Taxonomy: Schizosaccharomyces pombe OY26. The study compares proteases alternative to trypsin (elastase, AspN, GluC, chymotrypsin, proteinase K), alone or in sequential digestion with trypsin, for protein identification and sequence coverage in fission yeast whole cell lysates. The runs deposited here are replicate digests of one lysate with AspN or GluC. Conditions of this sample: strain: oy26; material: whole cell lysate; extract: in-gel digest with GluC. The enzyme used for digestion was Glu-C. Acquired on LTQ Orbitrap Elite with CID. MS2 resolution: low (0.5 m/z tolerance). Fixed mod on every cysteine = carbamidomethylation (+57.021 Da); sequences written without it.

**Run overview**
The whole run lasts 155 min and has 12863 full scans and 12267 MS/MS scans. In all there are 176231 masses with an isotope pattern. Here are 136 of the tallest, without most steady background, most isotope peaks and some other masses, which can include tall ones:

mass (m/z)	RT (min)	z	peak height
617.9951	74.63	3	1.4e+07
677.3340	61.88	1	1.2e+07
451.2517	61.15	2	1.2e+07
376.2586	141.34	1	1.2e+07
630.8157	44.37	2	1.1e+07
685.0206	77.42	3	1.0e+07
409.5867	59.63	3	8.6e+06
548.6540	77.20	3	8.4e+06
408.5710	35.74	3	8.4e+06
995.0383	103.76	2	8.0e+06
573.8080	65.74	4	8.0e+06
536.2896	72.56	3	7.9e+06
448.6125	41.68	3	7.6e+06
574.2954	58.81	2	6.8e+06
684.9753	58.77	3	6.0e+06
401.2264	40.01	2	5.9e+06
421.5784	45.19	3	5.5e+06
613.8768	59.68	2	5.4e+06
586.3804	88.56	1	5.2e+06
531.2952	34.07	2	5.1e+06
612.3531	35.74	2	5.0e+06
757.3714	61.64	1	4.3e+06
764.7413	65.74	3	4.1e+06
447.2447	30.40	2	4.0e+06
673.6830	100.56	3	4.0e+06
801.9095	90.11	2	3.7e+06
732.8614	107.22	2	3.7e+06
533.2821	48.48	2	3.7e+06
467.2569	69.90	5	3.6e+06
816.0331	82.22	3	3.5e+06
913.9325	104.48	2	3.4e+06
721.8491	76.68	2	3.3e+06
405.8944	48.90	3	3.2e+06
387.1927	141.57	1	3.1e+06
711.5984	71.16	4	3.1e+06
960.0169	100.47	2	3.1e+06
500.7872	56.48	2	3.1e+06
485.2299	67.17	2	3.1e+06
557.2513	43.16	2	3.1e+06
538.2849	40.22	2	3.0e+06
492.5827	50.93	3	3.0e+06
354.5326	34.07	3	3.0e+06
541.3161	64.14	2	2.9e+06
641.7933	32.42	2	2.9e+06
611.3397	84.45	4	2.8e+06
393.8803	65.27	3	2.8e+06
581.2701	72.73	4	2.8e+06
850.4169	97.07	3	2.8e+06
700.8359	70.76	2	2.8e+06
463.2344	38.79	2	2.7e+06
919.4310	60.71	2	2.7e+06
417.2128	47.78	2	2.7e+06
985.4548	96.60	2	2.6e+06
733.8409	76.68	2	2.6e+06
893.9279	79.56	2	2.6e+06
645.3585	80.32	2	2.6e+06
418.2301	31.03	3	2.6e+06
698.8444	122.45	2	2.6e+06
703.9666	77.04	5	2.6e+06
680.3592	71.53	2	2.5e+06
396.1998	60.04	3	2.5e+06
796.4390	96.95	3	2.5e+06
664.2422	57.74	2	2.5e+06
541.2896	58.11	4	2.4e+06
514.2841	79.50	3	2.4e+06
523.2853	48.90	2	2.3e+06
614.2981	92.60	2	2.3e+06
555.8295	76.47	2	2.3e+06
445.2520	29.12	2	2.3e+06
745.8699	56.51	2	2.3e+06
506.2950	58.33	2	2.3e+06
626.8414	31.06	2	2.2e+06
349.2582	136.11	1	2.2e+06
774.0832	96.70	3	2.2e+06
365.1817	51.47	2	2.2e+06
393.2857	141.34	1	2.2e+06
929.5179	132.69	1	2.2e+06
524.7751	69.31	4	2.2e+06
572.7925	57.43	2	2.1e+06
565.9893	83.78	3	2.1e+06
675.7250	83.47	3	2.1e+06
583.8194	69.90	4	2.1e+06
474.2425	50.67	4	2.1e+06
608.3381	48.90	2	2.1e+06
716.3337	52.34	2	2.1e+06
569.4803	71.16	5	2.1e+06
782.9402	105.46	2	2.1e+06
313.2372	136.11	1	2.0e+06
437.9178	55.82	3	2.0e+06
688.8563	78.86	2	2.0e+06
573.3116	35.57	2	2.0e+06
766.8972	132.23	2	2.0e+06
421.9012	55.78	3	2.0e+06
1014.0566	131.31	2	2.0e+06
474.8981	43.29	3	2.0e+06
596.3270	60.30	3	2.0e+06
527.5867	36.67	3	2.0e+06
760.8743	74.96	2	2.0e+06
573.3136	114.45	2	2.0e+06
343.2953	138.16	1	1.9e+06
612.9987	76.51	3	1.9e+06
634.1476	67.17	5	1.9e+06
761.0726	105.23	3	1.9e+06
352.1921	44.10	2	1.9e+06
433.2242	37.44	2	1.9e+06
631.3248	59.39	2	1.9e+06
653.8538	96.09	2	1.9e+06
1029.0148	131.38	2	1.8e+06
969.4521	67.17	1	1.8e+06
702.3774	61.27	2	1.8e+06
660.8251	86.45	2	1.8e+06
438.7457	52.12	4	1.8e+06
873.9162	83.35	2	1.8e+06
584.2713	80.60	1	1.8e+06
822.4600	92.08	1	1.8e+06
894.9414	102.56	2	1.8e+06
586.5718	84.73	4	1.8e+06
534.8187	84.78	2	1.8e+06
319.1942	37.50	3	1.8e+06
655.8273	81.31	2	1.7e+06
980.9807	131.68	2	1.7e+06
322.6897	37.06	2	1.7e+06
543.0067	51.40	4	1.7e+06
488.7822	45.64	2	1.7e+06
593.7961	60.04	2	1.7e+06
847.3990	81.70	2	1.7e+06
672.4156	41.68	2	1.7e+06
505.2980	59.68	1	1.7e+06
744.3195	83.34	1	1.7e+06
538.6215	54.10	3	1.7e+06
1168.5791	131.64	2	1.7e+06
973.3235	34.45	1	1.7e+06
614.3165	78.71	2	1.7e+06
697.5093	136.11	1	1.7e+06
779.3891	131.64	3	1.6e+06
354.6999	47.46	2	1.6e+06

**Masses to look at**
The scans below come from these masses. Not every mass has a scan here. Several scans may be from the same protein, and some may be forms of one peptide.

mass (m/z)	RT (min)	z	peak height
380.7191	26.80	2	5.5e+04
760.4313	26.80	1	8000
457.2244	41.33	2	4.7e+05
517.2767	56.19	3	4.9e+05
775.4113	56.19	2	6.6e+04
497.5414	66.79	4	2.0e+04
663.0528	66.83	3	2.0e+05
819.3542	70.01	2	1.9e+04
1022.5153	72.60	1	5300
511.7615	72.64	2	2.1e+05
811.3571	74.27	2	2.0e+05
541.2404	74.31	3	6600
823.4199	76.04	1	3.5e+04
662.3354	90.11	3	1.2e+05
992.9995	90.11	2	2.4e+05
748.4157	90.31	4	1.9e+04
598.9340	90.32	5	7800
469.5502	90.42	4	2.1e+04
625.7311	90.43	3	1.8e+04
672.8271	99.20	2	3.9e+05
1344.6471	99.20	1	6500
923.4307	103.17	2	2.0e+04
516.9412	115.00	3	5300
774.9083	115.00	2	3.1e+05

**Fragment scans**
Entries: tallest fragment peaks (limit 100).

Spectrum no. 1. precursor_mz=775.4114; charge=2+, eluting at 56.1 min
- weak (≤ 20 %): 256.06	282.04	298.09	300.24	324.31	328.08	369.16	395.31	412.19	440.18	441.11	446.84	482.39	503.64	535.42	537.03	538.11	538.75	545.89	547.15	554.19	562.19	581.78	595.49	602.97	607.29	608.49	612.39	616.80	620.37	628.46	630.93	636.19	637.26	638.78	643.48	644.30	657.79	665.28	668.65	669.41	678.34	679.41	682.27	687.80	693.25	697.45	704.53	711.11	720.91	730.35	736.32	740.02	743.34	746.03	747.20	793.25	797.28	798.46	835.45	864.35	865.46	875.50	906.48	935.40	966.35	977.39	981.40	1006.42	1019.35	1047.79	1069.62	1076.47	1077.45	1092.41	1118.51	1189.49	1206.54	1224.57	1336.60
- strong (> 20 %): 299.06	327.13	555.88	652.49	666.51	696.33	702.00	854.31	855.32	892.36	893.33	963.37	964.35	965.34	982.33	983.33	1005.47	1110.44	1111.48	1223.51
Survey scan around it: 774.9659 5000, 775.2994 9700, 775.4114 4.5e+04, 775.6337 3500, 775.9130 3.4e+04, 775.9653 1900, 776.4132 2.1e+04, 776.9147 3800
Peptide: AAALIKQGCRYVAE
P(correct): 99%
Protein: NADP-specific glutamate dehydrogenase (gdh1, P78804)
Matched peaks: 327.13 -> b4, 412.19 -> a5, 440.18 -> b5, 441.11 -> b5 iso1, 535.42 -> b10^2, 555.88 -> y9^2, 612.39 -> y10^2, 637.26 -> y5, 666.51 -> b12^2, 678.34 -> b7-H2O, 696.33 -> b7, 697.45 -> b7 iso1, 702.00 -> b13^2, 704.53 -> y12^2, 736.32 -> b8-NH3, 740.02 -> y13^2, 797.28 -> y6, 798.46 -> y6 iso1, 854.31 -> y7, 855.32 -> y7 iso1, 965.34 -> y8-NH3, 966.35 -> y8-NH3 iso1, 982.33 -> y8, 983.33 -> y8 iso1, 1069.62 -> b10, 1092.41 -> y9-H2O, 1110.44 -> y9, 1111.48 -> y9 iso1, 1206.54 -> y10-NH3, 1223.51 -> y10, 1224.57 -> y10 iso1, 1336.60 -> y11

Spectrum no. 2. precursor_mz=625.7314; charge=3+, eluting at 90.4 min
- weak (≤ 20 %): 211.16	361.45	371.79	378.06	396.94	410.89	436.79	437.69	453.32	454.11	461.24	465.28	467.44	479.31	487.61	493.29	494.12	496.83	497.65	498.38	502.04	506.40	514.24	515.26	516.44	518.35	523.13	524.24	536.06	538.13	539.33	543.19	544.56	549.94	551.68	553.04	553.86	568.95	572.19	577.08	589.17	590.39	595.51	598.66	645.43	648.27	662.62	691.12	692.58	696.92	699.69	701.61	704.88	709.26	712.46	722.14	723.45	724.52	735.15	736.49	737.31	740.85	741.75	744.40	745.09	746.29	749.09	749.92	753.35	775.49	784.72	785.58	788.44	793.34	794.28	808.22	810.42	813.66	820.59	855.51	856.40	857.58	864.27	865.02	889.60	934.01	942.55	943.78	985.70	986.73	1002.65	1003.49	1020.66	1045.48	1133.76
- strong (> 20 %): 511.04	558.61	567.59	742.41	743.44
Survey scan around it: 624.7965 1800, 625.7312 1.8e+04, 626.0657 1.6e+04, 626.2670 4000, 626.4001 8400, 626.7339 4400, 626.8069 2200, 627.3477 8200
Peptide: LKRVLPIISIPERVLE
P(correct): 99%
Protein: NADP-specific glutamate dehydrogenase (gdh1, P78804)
Matched peaks: 371.79 -> y6^2, 467.44 -> b8^2, 479.31 -> b4-H2O, 502.04 -> b9-H2O^2, 511.04 -> b9^2, 516.44 -> y4, 558.61 -> b10-H2O^2, 567.59 -> b10^2, 645.43 -> y5, 742.41 -> y6, 743.44 -> y6 iso1, 820.59 -> b7, 855.51 -> y7, 865.02 -> b15^2, 942.55 -> y8, 1133.76 -> b10

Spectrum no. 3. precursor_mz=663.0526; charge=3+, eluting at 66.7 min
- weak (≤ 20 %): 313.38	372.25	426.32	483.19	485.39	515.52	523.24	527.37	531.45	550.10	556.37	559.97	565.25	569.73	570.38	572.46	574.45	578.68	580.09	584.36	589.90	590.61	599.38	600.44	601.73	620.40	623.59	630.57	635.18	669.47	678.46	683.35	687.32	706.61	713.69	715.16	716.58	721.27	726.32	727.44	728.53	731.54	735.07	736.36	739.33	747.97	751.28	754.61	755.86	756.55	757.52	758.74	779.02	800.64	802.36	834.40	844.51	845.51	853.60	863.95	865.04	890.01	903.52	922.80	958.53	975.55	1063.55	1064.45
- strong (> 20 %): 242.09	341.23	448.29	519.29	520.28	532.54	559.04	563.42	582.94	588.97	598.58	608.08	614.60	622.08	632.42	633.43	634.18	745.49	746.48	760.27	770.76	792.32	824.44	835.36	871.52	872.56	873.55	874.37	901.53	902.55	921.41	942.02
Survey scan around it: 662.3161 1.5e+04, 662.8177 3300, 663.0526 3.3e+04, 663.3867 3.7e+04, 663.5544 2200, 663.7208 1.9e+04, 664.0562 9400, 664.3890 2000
Peptide: GAIVKSISDSKGVLIAKTAE
P(correct): 99%
Protein: NADP-specific glutamate dehydrogenase (gdh1, P78804)
Matched peaks: 242.09 -> b3, 341.23 -> b4, 448.29 -> y4, 515.52 -> y10^2, 519.29 -> y5, 520.28 -> y5 iso1, 556.37 -> b6, 559.04 -> y11^2, 572.46 -> b12^2, 622.08 -> b13^2, 632.42 -> y6, 633.43 -> y6 iso1, 669.47 -> b7, 678.46 -> b14^2, 716.58 -> y14^2, 735.07 -> b15^2, 745.49 -> y7, 756.55 -> b8, 757.52 -> b8 iso1, 760.27 -> y15^2, 770.76 -> b16^2, 824.44 -> y16^2, 844.51 -> y8, 871.52 -> b9, 872.56 -> b9 iso1, 873.55 -> y17^2, 901.53 -> y9, 902.55 -> y9 iso1, 958.53 -> b10

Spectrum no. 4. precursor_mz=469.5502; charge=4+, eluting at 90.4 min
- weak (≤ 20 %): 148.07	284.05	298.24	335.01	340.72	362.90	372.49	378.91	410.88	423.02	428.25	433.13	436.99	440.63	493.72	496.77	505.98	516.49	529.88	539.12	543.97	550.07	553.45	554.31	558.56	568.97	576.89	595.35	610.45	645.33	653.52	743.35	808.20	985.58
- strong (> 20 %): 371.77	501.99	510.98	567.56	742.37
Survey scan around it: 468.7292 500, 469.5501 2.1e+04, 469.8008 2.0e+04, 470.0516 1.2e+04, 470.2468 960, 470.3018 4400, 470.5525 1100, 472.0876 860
The same neutral mass as scan 2, in a different charge state and at about the same time. Shared peaks include that scan's b9^2, b10^2, y4, y5, y6 and y6^2.
Peptide: LKRVLPIISIPERVLE
P(correct): 99%
Protein: NADP-specific glutamate dehydrogenase (gdh1, P78804)
Matched peaks: 371.77 -> y6^2, 501.99 -> b9-H2O^2, 510.98 -> b9^2, 516.49 -> y4, 539.12 -> b14^3, 558.56 -> b10-H2O^2, 567.56 -> b10^2, 576.89 -> b15^3, 645.33 -> y5, 742.37 -> y6, 743.35 -> y6 iso1, 808.20 -> b14^2

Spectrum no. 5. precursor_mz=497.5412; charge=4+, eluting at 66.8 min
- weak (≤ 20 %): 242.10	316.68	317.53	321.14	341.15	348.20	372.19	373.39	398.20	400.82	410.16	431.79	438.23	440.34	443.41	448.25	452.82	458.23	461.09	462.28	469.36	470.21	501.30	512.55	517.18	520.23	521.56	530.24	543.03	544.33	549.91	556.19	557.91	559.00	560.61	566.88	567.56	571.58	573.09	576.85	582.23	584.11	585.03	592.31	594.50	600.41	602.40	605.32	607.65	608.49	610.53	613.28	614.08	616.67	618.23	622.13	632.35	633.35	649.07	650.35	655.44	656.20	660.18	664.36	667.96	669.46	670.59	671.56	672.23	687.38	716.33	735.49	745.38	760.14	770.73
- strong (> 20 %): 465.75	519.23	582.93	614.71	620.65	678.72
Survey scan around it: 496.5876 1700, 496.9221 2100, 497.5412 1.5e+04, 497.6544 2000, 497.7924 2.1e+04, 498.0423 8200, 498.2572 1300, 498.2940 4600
The same neutral mass as scan 3, in a different charge state and at about the same time. Recurring here: that scan's b7, b13^2, b14^2, y4, y5, y6, y11^2 and y15^2.
Peptide: GAIVKSISDSKGVLIAKTAE
P(correct): 99%
Protein: NADP-specific glutamate dehydrogenase (gdh1, P78804)
Matched peaks: 242.10 -> b3, 448.25 -> y4, 519.23 -> y5, 520.23 -> y5 iso1, 549.91 -> y16^3 or y11-H2O^2, 559.00 -> y11^2, 582.93 -> y17^3, 620.65 -> y18^3, 622.13 -> b13^2, 632.35 -> y6, 633.35 -> y6 iso1, 660.18 -> y13^2, 669.46 -> b7, 670.59 -> b7 iso1, 678.72 -> b14^2, 760.14 -> y15^2

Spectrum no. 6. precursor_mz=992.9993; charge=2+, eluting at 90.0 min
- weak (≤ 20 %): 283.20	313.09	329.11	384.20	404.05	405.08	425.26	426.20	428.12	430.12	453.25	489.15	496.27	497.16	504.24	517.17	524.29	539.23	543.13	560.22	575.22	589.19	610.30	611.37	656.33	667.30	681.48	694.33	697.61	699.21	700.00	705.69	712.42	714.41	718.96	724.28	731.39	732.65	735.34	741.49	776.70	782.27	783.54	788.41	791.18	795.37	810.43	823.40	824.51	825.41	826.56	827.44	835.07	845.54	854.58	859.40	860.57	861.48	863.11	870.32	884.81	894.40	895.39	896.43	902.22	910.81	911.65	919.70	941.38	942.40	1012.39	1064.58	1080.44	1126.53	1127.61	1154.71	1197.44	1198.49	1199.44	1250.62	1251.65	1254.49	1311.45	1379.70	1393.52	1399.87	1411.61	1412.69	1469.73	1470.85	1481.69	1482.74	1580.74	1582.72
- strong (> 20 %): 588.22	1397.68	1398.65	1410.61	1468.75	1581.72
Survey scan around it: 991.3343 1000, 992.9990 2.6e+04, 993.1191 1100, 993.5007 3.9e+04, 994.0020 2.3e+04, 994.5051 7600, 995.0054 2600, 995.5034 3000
Peptide: GCWLAPGKAANAGGVAVSGLE
P(correct): 99%
Protein: NADP-specific glutamate dehydrogenase (gdh1, P78804)
Matched peaks: 404.05 -> b3, 405.08 -> y4, 489.15 -> a4, 504.24 -> y5, 517.17 -> b4, 560.22 -> a5, 575.22 -> y6, 588.22 -> b5, 589.19 -> b5 iso1, 667.30 -> b6-H2O, 724.28 -> b7-H2O, 731.39 -> y8, 741.49 -> b16^2, 788.41 -> y9, 791.18 -> y18^2 or b17^2, 859.40 -> y10, 870.32 -> b8, 919.70 -> b20^2, 941.38 -> b9, 942.40 -> b9 iso1, 1012.39 -> b10, 1126.53 -> b11, 1127.61 -> b11 iso1, 1197.44 -> b12, 1198.49 -> b12 iso1, 1254.49 -> b13, 1379.70 -> y16-H2O, 1393.52 -> b15-NH3, 1397.68 -> y16, 1398.65 -> y16 iso1, 1410.61 -> b15, 1411.61 -> b15 iso1, 1468.75 -> y17, 1469.73 -> y17 iso1, 1481.69 -> b16, 1482.74 -> b16 iso1, 1580.74 -> b17, 1581.72 -> y18, 1582.72 -> y18 iso1

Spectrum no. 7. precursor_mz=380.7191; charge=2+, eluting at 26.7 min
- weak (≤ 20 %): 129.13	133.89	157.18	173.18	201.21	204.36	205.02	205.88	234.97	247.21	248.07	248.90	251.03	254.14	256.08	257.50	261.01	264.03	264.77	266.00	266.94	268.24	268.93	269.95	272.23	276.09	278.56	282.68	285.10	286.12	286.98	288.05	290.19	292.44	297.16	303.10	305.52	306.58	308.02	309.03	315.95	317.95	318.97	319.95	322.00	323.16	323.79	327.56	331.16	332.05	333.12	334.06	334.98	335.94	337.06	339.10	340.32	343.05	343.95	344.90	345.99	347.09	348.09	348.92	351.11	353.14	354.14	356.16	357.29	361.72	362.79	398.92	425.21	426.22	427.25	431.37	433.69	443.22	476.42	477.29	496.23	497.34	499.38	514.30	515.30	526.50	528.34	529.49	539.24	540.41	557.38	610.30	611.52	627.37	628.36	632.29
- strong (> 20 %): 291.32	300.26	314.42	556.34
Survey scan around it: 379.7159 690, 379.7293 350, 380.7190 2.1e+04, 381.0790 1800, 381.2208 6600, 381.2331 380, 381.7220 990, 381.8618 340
Peptide: KRASIAD
P(correct): 85%
Close rivals: KRISAAD - 10%
Protein: NADP-specific glutamate dehydrogenase (gdh1, P78804)
Matched peaks under the best match: 133.89 -> y1, 205.02 -> y2, 285.10 -> b2, 314.42 -> b6^2, 339.10 -> b3-NH3, 356.16 -> b3, 425.21 -> b4-H2O, 426.22 -> b4-NH3, 443.22 -> b4, 539.24 -> b5-NH3, 540.41 -> b5-NH3 iso1, 556.34 -> b5, 557.38 -> b5 iso1, 610.30 -> b6-NH3, 627.37 -> b6, 628.36 -> b6 iso1, 632.29 -> y6

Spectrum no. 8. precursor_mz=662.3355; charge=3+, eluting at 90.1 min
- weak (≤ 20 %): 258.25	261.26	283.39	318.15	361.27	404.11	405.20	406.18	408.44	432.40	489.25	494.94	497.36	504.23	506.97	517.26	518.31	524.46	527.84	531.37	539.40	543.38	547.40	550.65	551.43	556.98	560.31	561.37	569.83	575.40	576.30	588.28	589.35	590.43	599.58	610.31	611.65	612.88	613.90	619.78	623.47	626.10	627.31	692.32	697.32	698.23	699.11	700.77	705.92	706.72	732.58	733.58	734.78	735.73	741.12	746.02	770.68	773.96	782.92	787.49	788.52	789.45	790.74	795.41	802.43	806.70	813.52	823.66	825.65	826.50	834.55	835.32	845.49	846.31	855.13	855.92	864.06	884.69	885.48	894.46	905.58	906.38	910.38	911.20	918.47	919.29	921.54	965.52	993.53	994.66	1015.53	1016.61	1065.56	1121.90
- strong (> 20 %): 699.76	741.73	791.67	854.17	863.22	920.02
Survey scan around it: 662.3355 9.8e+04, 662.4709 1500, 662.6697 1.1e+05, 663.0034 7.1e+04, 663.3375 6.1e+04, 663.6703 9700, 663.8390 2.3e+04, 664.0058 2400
Same neutral mass as scan 6, at another charge and at about the same time. The peaks in common include that scan's b3, b4, b5, b16^2, b20^2, y4, y5 and y6.
Peptide: GCWLAPGKAANAGGVAVSGLE
P(correct): 99%
Protein: NADP-specific glutamate dehydrogenase (gdh1, P78804)
Matched peaks: 261.26 -> y2, 318.15 -> y3, 404.11 -> b3, 405.20 -> y4, 406.18 -> y4 iso1, 504.23 -> y5, 517.26 -> b4, 518.31 -> b4 iso1, 575.40 -> y6, 588.28 -> b5, 589.35 -> b5 iso1, 599.58 -> b12^2, 699.76 -> y16^2, 705.92 -> b15^2, 734.78 -> y17^2, 741.73 -> b16^2, 790.74 -> b17^2, 791.67 -> y18^2, 834.55 -> b18^2, 854.17 -> b19-H2O^2, 863.22 -> b19^2, 919.29 -> b20^2

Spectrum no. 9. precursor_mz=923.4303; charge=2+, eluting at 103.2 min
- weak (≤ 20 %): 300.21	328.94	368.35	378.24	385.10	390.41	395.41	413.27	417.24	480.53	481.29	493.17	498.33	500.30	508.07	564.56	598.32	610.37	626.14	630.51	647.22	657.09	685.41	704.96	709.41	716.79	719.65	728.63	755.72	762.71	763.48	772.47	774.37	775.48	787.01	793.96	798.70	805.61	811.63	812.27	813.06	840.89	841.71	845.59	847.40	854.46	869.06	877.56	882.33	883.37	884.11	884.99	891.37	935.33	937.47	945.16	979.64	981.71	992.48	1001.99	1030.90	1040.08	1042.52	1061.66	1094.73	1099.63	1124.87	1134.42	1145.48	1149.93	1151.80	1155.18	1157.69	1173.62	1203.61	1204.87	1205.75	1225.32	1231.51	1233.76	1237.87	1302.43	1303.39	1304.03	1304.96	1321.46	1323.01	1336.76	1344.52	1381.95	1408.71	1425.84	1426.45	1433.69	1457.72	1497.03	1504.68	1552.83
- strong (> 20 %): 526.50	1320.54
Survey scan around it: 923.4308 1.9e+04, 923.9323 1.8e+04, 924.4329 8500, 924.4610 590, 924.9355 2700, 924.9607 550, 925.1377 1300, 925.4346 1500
Peptide: IDIALPCATQNEVSGEE
P(correct): 90%
Protein: NADP-specific glutamate dehydrogenase (gdh1, P78804)
Matched peaks: 413.27 -> b4, 498.33 -> a5, 526.50 -> b5, 854.46 -> b8, 891.37 -> y8, 992.48 -> y9, 1320.54 -> y12, 1321.46 -> y12 iso1, 1425.84 -> b13, 1433.69 -> y13, 1504.68 -> y14

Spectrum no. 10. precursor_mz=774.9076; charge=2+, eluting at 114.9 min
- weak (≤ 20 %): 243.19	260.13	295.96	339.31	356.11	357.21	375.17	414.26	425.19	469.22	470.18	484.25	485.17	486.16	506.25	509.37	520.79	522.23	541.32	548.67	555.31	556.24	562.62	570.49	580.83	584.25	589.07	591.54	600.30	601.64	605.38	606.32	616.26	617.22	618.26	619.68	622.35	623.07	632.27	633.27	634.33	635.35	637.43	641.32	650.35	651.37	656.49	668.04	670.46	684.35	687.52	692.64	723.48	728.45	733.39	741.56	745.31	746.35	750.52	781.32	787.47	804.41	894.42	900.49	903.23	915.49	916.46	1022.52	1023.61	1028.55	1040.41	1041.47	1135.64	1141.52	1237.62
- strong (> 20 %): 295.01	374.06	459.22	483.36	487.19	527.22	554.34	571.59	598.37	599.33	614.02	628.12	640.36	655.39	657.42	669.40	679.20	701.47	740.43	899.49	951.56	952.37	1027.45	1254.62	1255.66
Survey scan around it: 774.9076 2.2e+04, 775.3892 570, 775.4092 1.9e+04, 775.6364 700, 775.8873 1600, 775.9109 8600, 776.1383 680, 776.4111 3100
Peptide: VDAKLAGIMQNIFE
P(correct): 99%
Protein: NADP-specific glutamate dehydrogenase (gdh1, P78804)
Matched peaks: 295.01 -> y2, 414.26 -> b4, 509.37 -> b5-H2O, 522.23 -> y4, 527.22 -> b5, 570.49 -> a6, 598.37 -> b6, 599.33 -> b6 iso1, 628.12 -> b12^2, 632.27 -> y5-H2O or y11^2, 637.43 -> b7-H2O, 650.35 -> y5, 655.39 -> b7, 656.49 -> b7 iso1, 668.04 -> y12^2, 781.32 -> y6, 894.42 -> y7, 899.49 -> b9, 900.49 -> b9 iso1, 951.56 -> y8, 952.37 -> y8 iso1, 1022.52 -> y9, 1023.61 -> y9 iso1, 1027.45 -> b10, 1028.55 -> b10 iso1, 1135.64 -> y10, 1141.52 -> b11, 1237.62 -> b12-NH3, 1254.62 -> b12, 1255.66 -> b12 iso1

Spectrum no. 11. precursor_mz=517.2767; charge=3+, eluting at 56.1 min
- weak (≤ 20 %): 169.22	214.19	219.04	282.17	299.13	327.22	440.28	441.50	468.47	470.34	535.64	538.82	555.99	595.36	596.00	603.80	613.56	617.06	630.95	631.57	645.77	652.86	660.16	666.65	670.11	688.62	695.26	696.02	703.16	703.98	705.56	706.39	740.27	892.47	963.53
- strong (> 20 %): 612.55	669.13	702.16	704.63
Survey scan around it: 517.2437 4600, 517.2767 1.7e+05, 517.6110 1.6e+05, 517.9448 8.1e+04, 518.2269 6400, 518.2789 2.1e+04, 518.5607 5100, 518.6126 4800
The same neutral mass as scan 1, at another charge and at about the same time. The peaks in common include that scan's b4, b5, b12^2, b13^2, y9^2, y10^2, y12^2 and y13^2.
Peptide: AAALIKQGCRYVAE
P(correct): 99%
Protein: NADP-specific glutamate dehydrogenase (gdh1, P78804)
Matched peaks: 214.19 -> b3, 219.04 -> y2, 299.13 -> a4, 327.22 -> b4, 440.28 -> b5, 555.99 -> y9^2, 612.55 -> y10^2, 617.06 -> b11^2, 666.65 -> b12^2, 669.13 -> y11^2, 702.16 -> b13^2, 704.63 -> y12^2, 740.27 -> y13^2

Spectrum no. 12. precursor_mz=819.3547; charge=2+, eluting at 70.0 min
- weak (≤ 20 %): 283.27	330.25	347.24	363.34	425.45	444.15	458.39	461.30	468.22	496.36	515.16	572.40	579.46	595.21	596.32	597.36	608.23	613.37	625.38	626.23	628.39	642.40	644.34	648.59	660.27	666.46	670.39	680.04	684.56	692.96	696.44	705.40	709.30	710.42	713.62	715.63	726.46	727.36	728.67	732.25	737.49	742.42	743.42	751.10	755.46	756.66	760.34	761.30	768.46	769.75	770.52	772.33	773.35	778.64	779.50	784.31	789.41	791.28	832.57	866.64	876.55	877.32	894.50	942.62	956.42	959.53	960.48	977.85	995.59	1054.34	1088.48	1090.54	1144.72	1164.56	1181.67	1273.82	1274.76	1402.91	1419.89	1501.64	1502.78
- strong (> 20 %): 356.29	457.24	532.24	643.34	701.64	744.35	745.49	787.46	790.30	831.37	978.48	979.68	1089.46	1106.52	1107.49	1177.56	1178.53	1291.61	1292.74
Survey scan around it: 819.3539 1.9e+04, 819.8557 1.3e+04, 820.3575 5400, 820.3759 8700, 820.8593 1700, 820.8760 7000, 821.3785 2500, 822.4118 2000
Peptide: M(ox)AQNAQFSTWTHAE
P(correct): 99%
Protein: NADP-specific glutamate dehydrogenase (gdh1, P78804)
Matched peaks: 330.25 -> b3-NH3, 347.24 -> b3, 356.29 -> y3, 444.15 -> b4-NH3, 457.24 -> y4, 458.39 -> y4 iso1, 461.30 -> b4, 515.16 -> b5-NH3, 532.24 -> b5, 625.38 -> y5-H2O, 642.40 -> b6-H2O, 643.34 -> y5, 644.34 -> y5 iso1, 660.27 -> b6, 710.42 -> y12^2 or b12^2, 744.35 -> y6, 745.49 -> y6 iso1, 789.41 -> b7-H2O, 790.30 -> b7-NH3, 791.28 -> b7-NH3 iso1, 831.37 -> y7, 877.32 -> b8-NH3, 894.50 -> b8, 960.48 -> y8-H2O, 978.48 -> y8, 979.68 -> y8 iso1, 995.59 -> b9, 1088.48 -> y9-H2O, 1089.46 -> y9-NH3, 1090.54 -> y9-NH3 iso1, 1106.52 -> y9, 1107.49 -> y9 iso1, 1164.56 -> b10-NH3, 1177.56 -> y10, 1178.53 -> y10 iso1, 1181.67 -> b10, 1291.61 -> y11, 1292.74 -> y11 iso1

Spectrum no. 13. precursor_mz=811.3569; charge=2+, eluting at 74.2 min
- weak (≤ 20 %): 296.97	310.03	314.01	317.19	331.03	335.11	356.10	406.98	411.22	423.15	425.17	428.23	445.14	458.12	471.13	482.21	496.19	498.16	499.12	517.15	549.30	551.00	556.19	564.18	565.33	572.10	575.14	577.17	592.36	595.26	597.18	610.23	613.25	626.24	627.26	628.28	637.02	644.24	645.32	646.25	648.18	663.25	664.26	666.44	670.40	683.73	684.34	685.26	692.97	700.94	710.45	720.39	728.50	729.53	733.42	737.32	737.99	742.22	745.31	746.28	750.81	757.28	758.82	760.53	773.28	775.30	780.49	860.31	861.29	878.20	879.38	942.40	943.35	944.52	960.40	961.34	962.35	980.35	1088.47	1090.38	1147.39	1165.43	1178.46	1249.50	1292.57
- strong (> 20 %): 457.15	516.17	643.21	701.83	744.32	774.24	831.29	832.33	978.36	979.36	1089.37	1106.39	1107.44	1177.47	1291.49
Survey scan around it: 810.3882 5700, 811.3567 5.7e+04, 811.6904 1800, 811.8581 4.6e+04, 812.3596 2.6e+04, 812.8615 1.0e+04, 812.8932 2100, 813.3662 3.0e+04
Relative to scan 12, the neutral mass is about 16.00 Da lighter. Shared peaks include scan 12's y4, y5, y6, y7, y8, y9, y10 and y11. Shifted by that mass: that scan's b3 to 331.03, b4 to 445.14, b5 to 516.17, b6 to 644.24, b10 to 1165.43.
Peptide: MAQNAQFSTWTHAE
P(correct): 99%
Protein: NADP-specific glutamate dehydrogenase (gdh1, P78804)
Matched peaks: 314.01 -> b3-NH3, 331.03 -> b3, 356.10 -> y3, 428.23 -> b4-NH3, 445.14 -> b4, 457.15 -> y4, 458.12 -> y4 iso1, 498.16 -> b5-H2O, 499.12 -> b5-NH3, 516.17 -> b5, 517.15 -> b5 iso1, 626.24 -> b6-H2O, 627.26 -> b6-NH3, 628.28 -> b6-NH3 iso1, 643.21 -> y5, 644.24 -> b6, 645.32 -> b6 iso1, 646.25 -> y11^2, 710.45 -> y12^2, 744.32 -> y6, 745.31 -> y6 iso1, 773.28 -> b7-H2O, 774.24 -> b7-NH3, 775.30 -> b7-NH3 iso1, 831.29 -> y7, 832.33 -> y7 iso1, 860.31 -> b8-H2O, 861.29 -> b8-NH3, 960.40 -> y8-H2O, 961.34 -> b9-H2O, 978.36 -> y8, 1088.47 -> y9-H2O, 1089.37 -> y9-NH3, 1090.38 -> y9-NH3 iso1, 1106.39 -> y9, 1107.44 -> y9 iso1, 1147.39 -> b10-H2O, 1165.43 -> b10, 1177.47 -> y10, 1178.46 -> y10 iso1, 1249.50 -> b11-NH3, 1291.49 -> y11, 1292.57 -> y11 iso1

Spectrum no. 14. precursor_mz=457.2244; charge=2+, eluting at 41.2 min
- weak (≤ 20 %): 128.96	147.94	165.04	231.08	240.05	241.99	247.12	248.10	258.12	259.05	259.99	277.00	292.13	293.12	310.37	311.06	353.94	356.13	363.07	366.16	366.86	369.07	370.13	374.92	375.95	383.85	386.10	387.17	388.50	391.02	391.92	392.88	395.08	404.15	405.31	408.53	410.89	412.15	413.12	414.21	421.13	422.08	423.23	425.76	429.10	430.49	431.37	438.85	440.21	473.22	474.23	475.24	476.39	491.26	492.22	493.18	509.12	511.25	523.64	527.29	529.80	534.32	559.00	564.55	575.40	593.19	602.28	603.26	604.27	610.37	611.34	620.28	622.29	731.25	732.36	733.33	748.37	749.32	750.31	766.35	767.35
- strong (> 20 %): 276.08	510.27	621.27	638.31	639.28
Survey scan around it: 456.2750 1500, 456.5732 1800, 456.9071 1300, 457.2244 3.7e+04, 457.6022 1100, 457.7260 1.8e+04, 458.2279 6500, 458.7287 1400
Peptide: FQQSYLQ
P(correct): 55%
Close rivals: FQQAYKE - 35%
Matched peaks under the best match: 128.96 -> y1-H2O, 259.05 -> b2-NH3, 276.08 -> b2, 387.17 -> b3-NH3, 404.15 -> b3, 405.31 -> b3 iso1, 474.23 -> b4-NH3, 491.26 -> b4, 493.18 -> y4-NH3, 510.27 -> y4, 511.25 -> y4 iso1, 620.28 -> y5-H2O, 621.27 -> y5-NH3, 622.29 -> y5-NH3 iso1, 638.31 -> y5, 639.28 -> y5 iso1, 749.32 -> b6-H2O or y6-NH3, 766.35 -> y6, 767.35 -> b6

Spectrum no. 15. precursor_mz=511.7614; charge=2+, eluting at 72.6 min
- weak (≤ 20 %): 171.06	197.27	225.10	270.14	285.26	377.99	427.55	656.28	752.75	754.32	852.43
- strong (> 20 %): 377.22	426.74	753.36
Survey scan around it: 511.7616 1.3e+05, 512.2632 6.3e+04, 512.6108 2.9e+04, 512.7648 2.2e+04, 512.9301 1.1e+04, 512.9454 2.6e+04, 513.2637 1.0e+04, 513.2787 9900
Peptide: GLVPEEIHE
P(correct): 99%
Protein: NADP-specific glutamate dehydrogenase (gdh1, P78804)
Matched peaks: 171.06 -> b2, 270.14 -> b3, 285.26 -> y2, 377.22 -> y6^2, 426.74 -> y7^2, 656.28 -> y5, 753.36 -> y6, 754.32 -> y6 iso1, 852.43 -> y7

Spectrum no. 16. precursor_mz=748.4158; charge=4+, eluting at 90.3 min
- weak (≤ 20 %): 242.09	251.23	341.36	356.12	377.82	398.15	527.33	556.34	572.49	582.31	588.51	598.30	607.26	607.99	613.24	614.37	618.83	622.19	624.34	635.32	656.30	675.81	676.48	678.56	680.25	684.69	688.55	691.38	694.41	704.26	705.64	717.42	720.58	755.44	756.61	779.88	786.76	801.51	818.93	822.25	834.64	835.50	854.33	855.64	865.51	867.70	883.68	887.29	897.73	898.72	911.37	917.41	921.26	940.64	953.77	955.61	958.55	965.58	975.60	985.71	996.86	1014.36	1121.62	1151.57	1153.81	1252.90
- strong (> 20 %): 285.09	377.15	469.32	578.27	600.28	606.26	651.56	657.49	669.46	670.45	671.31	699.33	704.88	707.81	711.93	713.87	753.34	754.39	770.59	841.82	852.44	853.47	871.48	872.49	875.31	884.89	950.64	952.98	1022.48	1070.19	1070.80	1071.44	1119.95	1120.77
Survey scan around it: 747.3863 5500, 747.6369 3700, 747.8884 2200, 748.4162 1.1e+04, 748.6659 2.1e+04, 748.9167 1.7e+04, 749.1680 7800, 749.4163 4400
Compared with scan 3, the neutral mass is about 1003.50 Da heavier. Recurring here: that scan's b3, b6, b7, b9, b10, b12^2 and b16^2.
Peptide: GAIVKSISDSKGVLIAKTAEGLVPEEIHE
P(correct): 99%
Protein: NADP-specific glutamate dehydrogenase (gdh1, P78804)
Matched peaks: 242.09 -> b3, 285.09 -> y2, 377.15 -> y6^2, 398.15 -> y3, 469.32 -> b5, 527.33 -> y4, 556.34 -> b6, 572.49 -> b12^2, 656.30 -> y5, 669.46 -> b7, 678.56 -> b14^2 or y19^3, 713.87 -> b22^3, 753.34 -> y6, 754.39 -> y6 iso1, 770.59 -> b16^2, 818.93 -> y15^2, 834.64 -> b17^2, 852.44 -> y7, 871.48 -> b9, 872.49 -> b9 iso1, 875.31 -> y16^2, 884.89 -> b18^2, 952.98 -> y18^2, 958.55 -> b10, 965.58 -> y8, 1022.48 -> y9, 1070.19 -> b22^2, 1119.95 -> b23^2, 1151.57 -> y10

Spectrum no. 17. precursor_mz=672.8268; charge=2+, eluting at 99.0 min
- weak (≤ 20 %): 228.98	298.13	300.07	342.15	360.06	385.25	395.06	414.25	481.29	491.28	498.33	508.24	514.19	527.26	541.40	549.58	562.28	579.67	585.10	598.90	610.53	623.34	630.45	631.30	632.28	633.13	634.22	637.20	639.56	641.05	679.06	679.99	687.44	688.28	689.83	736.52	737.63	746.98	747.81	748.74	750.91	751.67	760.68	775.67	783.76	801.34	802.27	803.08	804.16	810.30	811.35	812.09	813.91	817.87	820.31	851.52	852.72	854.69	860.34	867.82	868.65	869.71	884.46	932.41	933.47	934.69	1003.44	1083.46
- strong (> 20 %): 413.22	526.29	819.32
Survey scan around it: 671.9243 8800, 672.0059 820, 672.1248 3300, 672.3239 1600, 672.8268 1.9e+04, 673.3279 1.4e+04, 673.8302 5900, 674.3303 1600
Relative to scan 9, the neutral mass is about 501.21 Da lighter. Shared peaks include scan 9's b4 and b5. Shifted by that mass: scan 9's y9 to 491.28 (y4 here), y12 to 819.32 (y7 here), y13 to 932.41 (y8 here), y14 to 1003.44 (y9 here).
Peptide: IDIALPCATQNE
P(correct): 99%
Protein: NADP-specific glutamate dehydrogenase (gdh1, P78804)
Matched peaks: 342.15 -> b3, 413.22 -> b4, 414.25 -> b4 iso1, 491.28 -> y4, 498.33 -> a5, 508.24 -> b5-H2O, 526.29 -> b5, 527.26 -> b5 iso1, 802.27 -> y7-NH3, 803.08 -> y7-NH3 iso1, 819.32 -> y7, 820.31 -> y7 iso1, 932.41 -> y8, 933.47 -> y8 iso1, 1003.44 -> y9

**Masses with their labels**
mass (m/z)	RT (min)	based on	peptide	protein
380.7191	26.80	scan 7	KRASIAD	gdh1
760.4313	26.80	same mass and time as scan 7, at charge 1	KRASIAD	gdh1
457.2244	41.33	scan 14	FQQSYLQ (uncertain)	-
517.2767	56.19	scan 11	AAALIKQGCRYVAE	gdh1
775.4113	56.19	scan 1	AAALIKQGCRYVAE	gdh1
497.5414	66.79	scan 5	GAIVKSISDSKGVLIAKTAE	gdh1
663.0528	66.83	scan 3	GAIVKSISDSKGVLIAKTAE	gdh1
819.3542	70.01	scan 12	M(ox)AQNAQFSTWTHAE	gdh1
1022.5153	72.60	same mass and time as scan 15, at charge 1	GLVPEEIHE	gdh1
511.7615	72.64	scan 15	GLVPEEIHE	gdh1
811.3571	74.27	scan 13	MAQNAQFSTWTHAE	gdh1
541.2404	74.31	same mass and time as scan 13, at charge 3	MAQNAQFSTWTHAE	gdh1
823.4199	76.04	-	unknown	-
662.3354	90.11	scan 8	GCWLAPGKAANAGGVAVSGLE	gdh1
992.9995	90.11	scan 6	GCWLAPGKAANAGGVAVSGLE	gdh1
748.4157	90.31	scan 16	GAIVKSISDSKGVLIAKTAEGLVPEEIHE	gdh1
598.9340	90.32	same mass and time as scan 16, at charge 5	GAIVKSISDSKGVLIAKTAEGLVPEEIHE	gdh1
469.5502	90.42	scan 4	LKRVLPIISIPERVLE	gdh1
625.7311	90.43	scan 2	LKRVLPIISIPERVLE	gdh1
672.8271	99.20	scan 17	IDIALPCATQNE	gdh1
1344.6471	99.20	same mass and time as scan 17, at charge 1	IDIALPCATQNE	gdh1
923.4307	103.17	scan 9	IDIALPCATQNEVSGEE	gdh1
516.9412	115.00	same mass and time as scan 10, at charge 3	VDAKLAGIMQNIFE	gdh1
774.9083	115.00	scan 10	VDAKLAGIMQNIFE	gdh1

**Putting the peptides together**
- Scans 1, 2, 3, 4, 5, 6, 7, 8, 9, 10, 11, 12, 13, 15, 16 and 17: 11 peptides of NADP-specific glutamate dehydrogenase (gdh1, P78804). These scans cover residues 32-47, 243-271, 278-284, 307-337 and 360-408 of its 451 residues.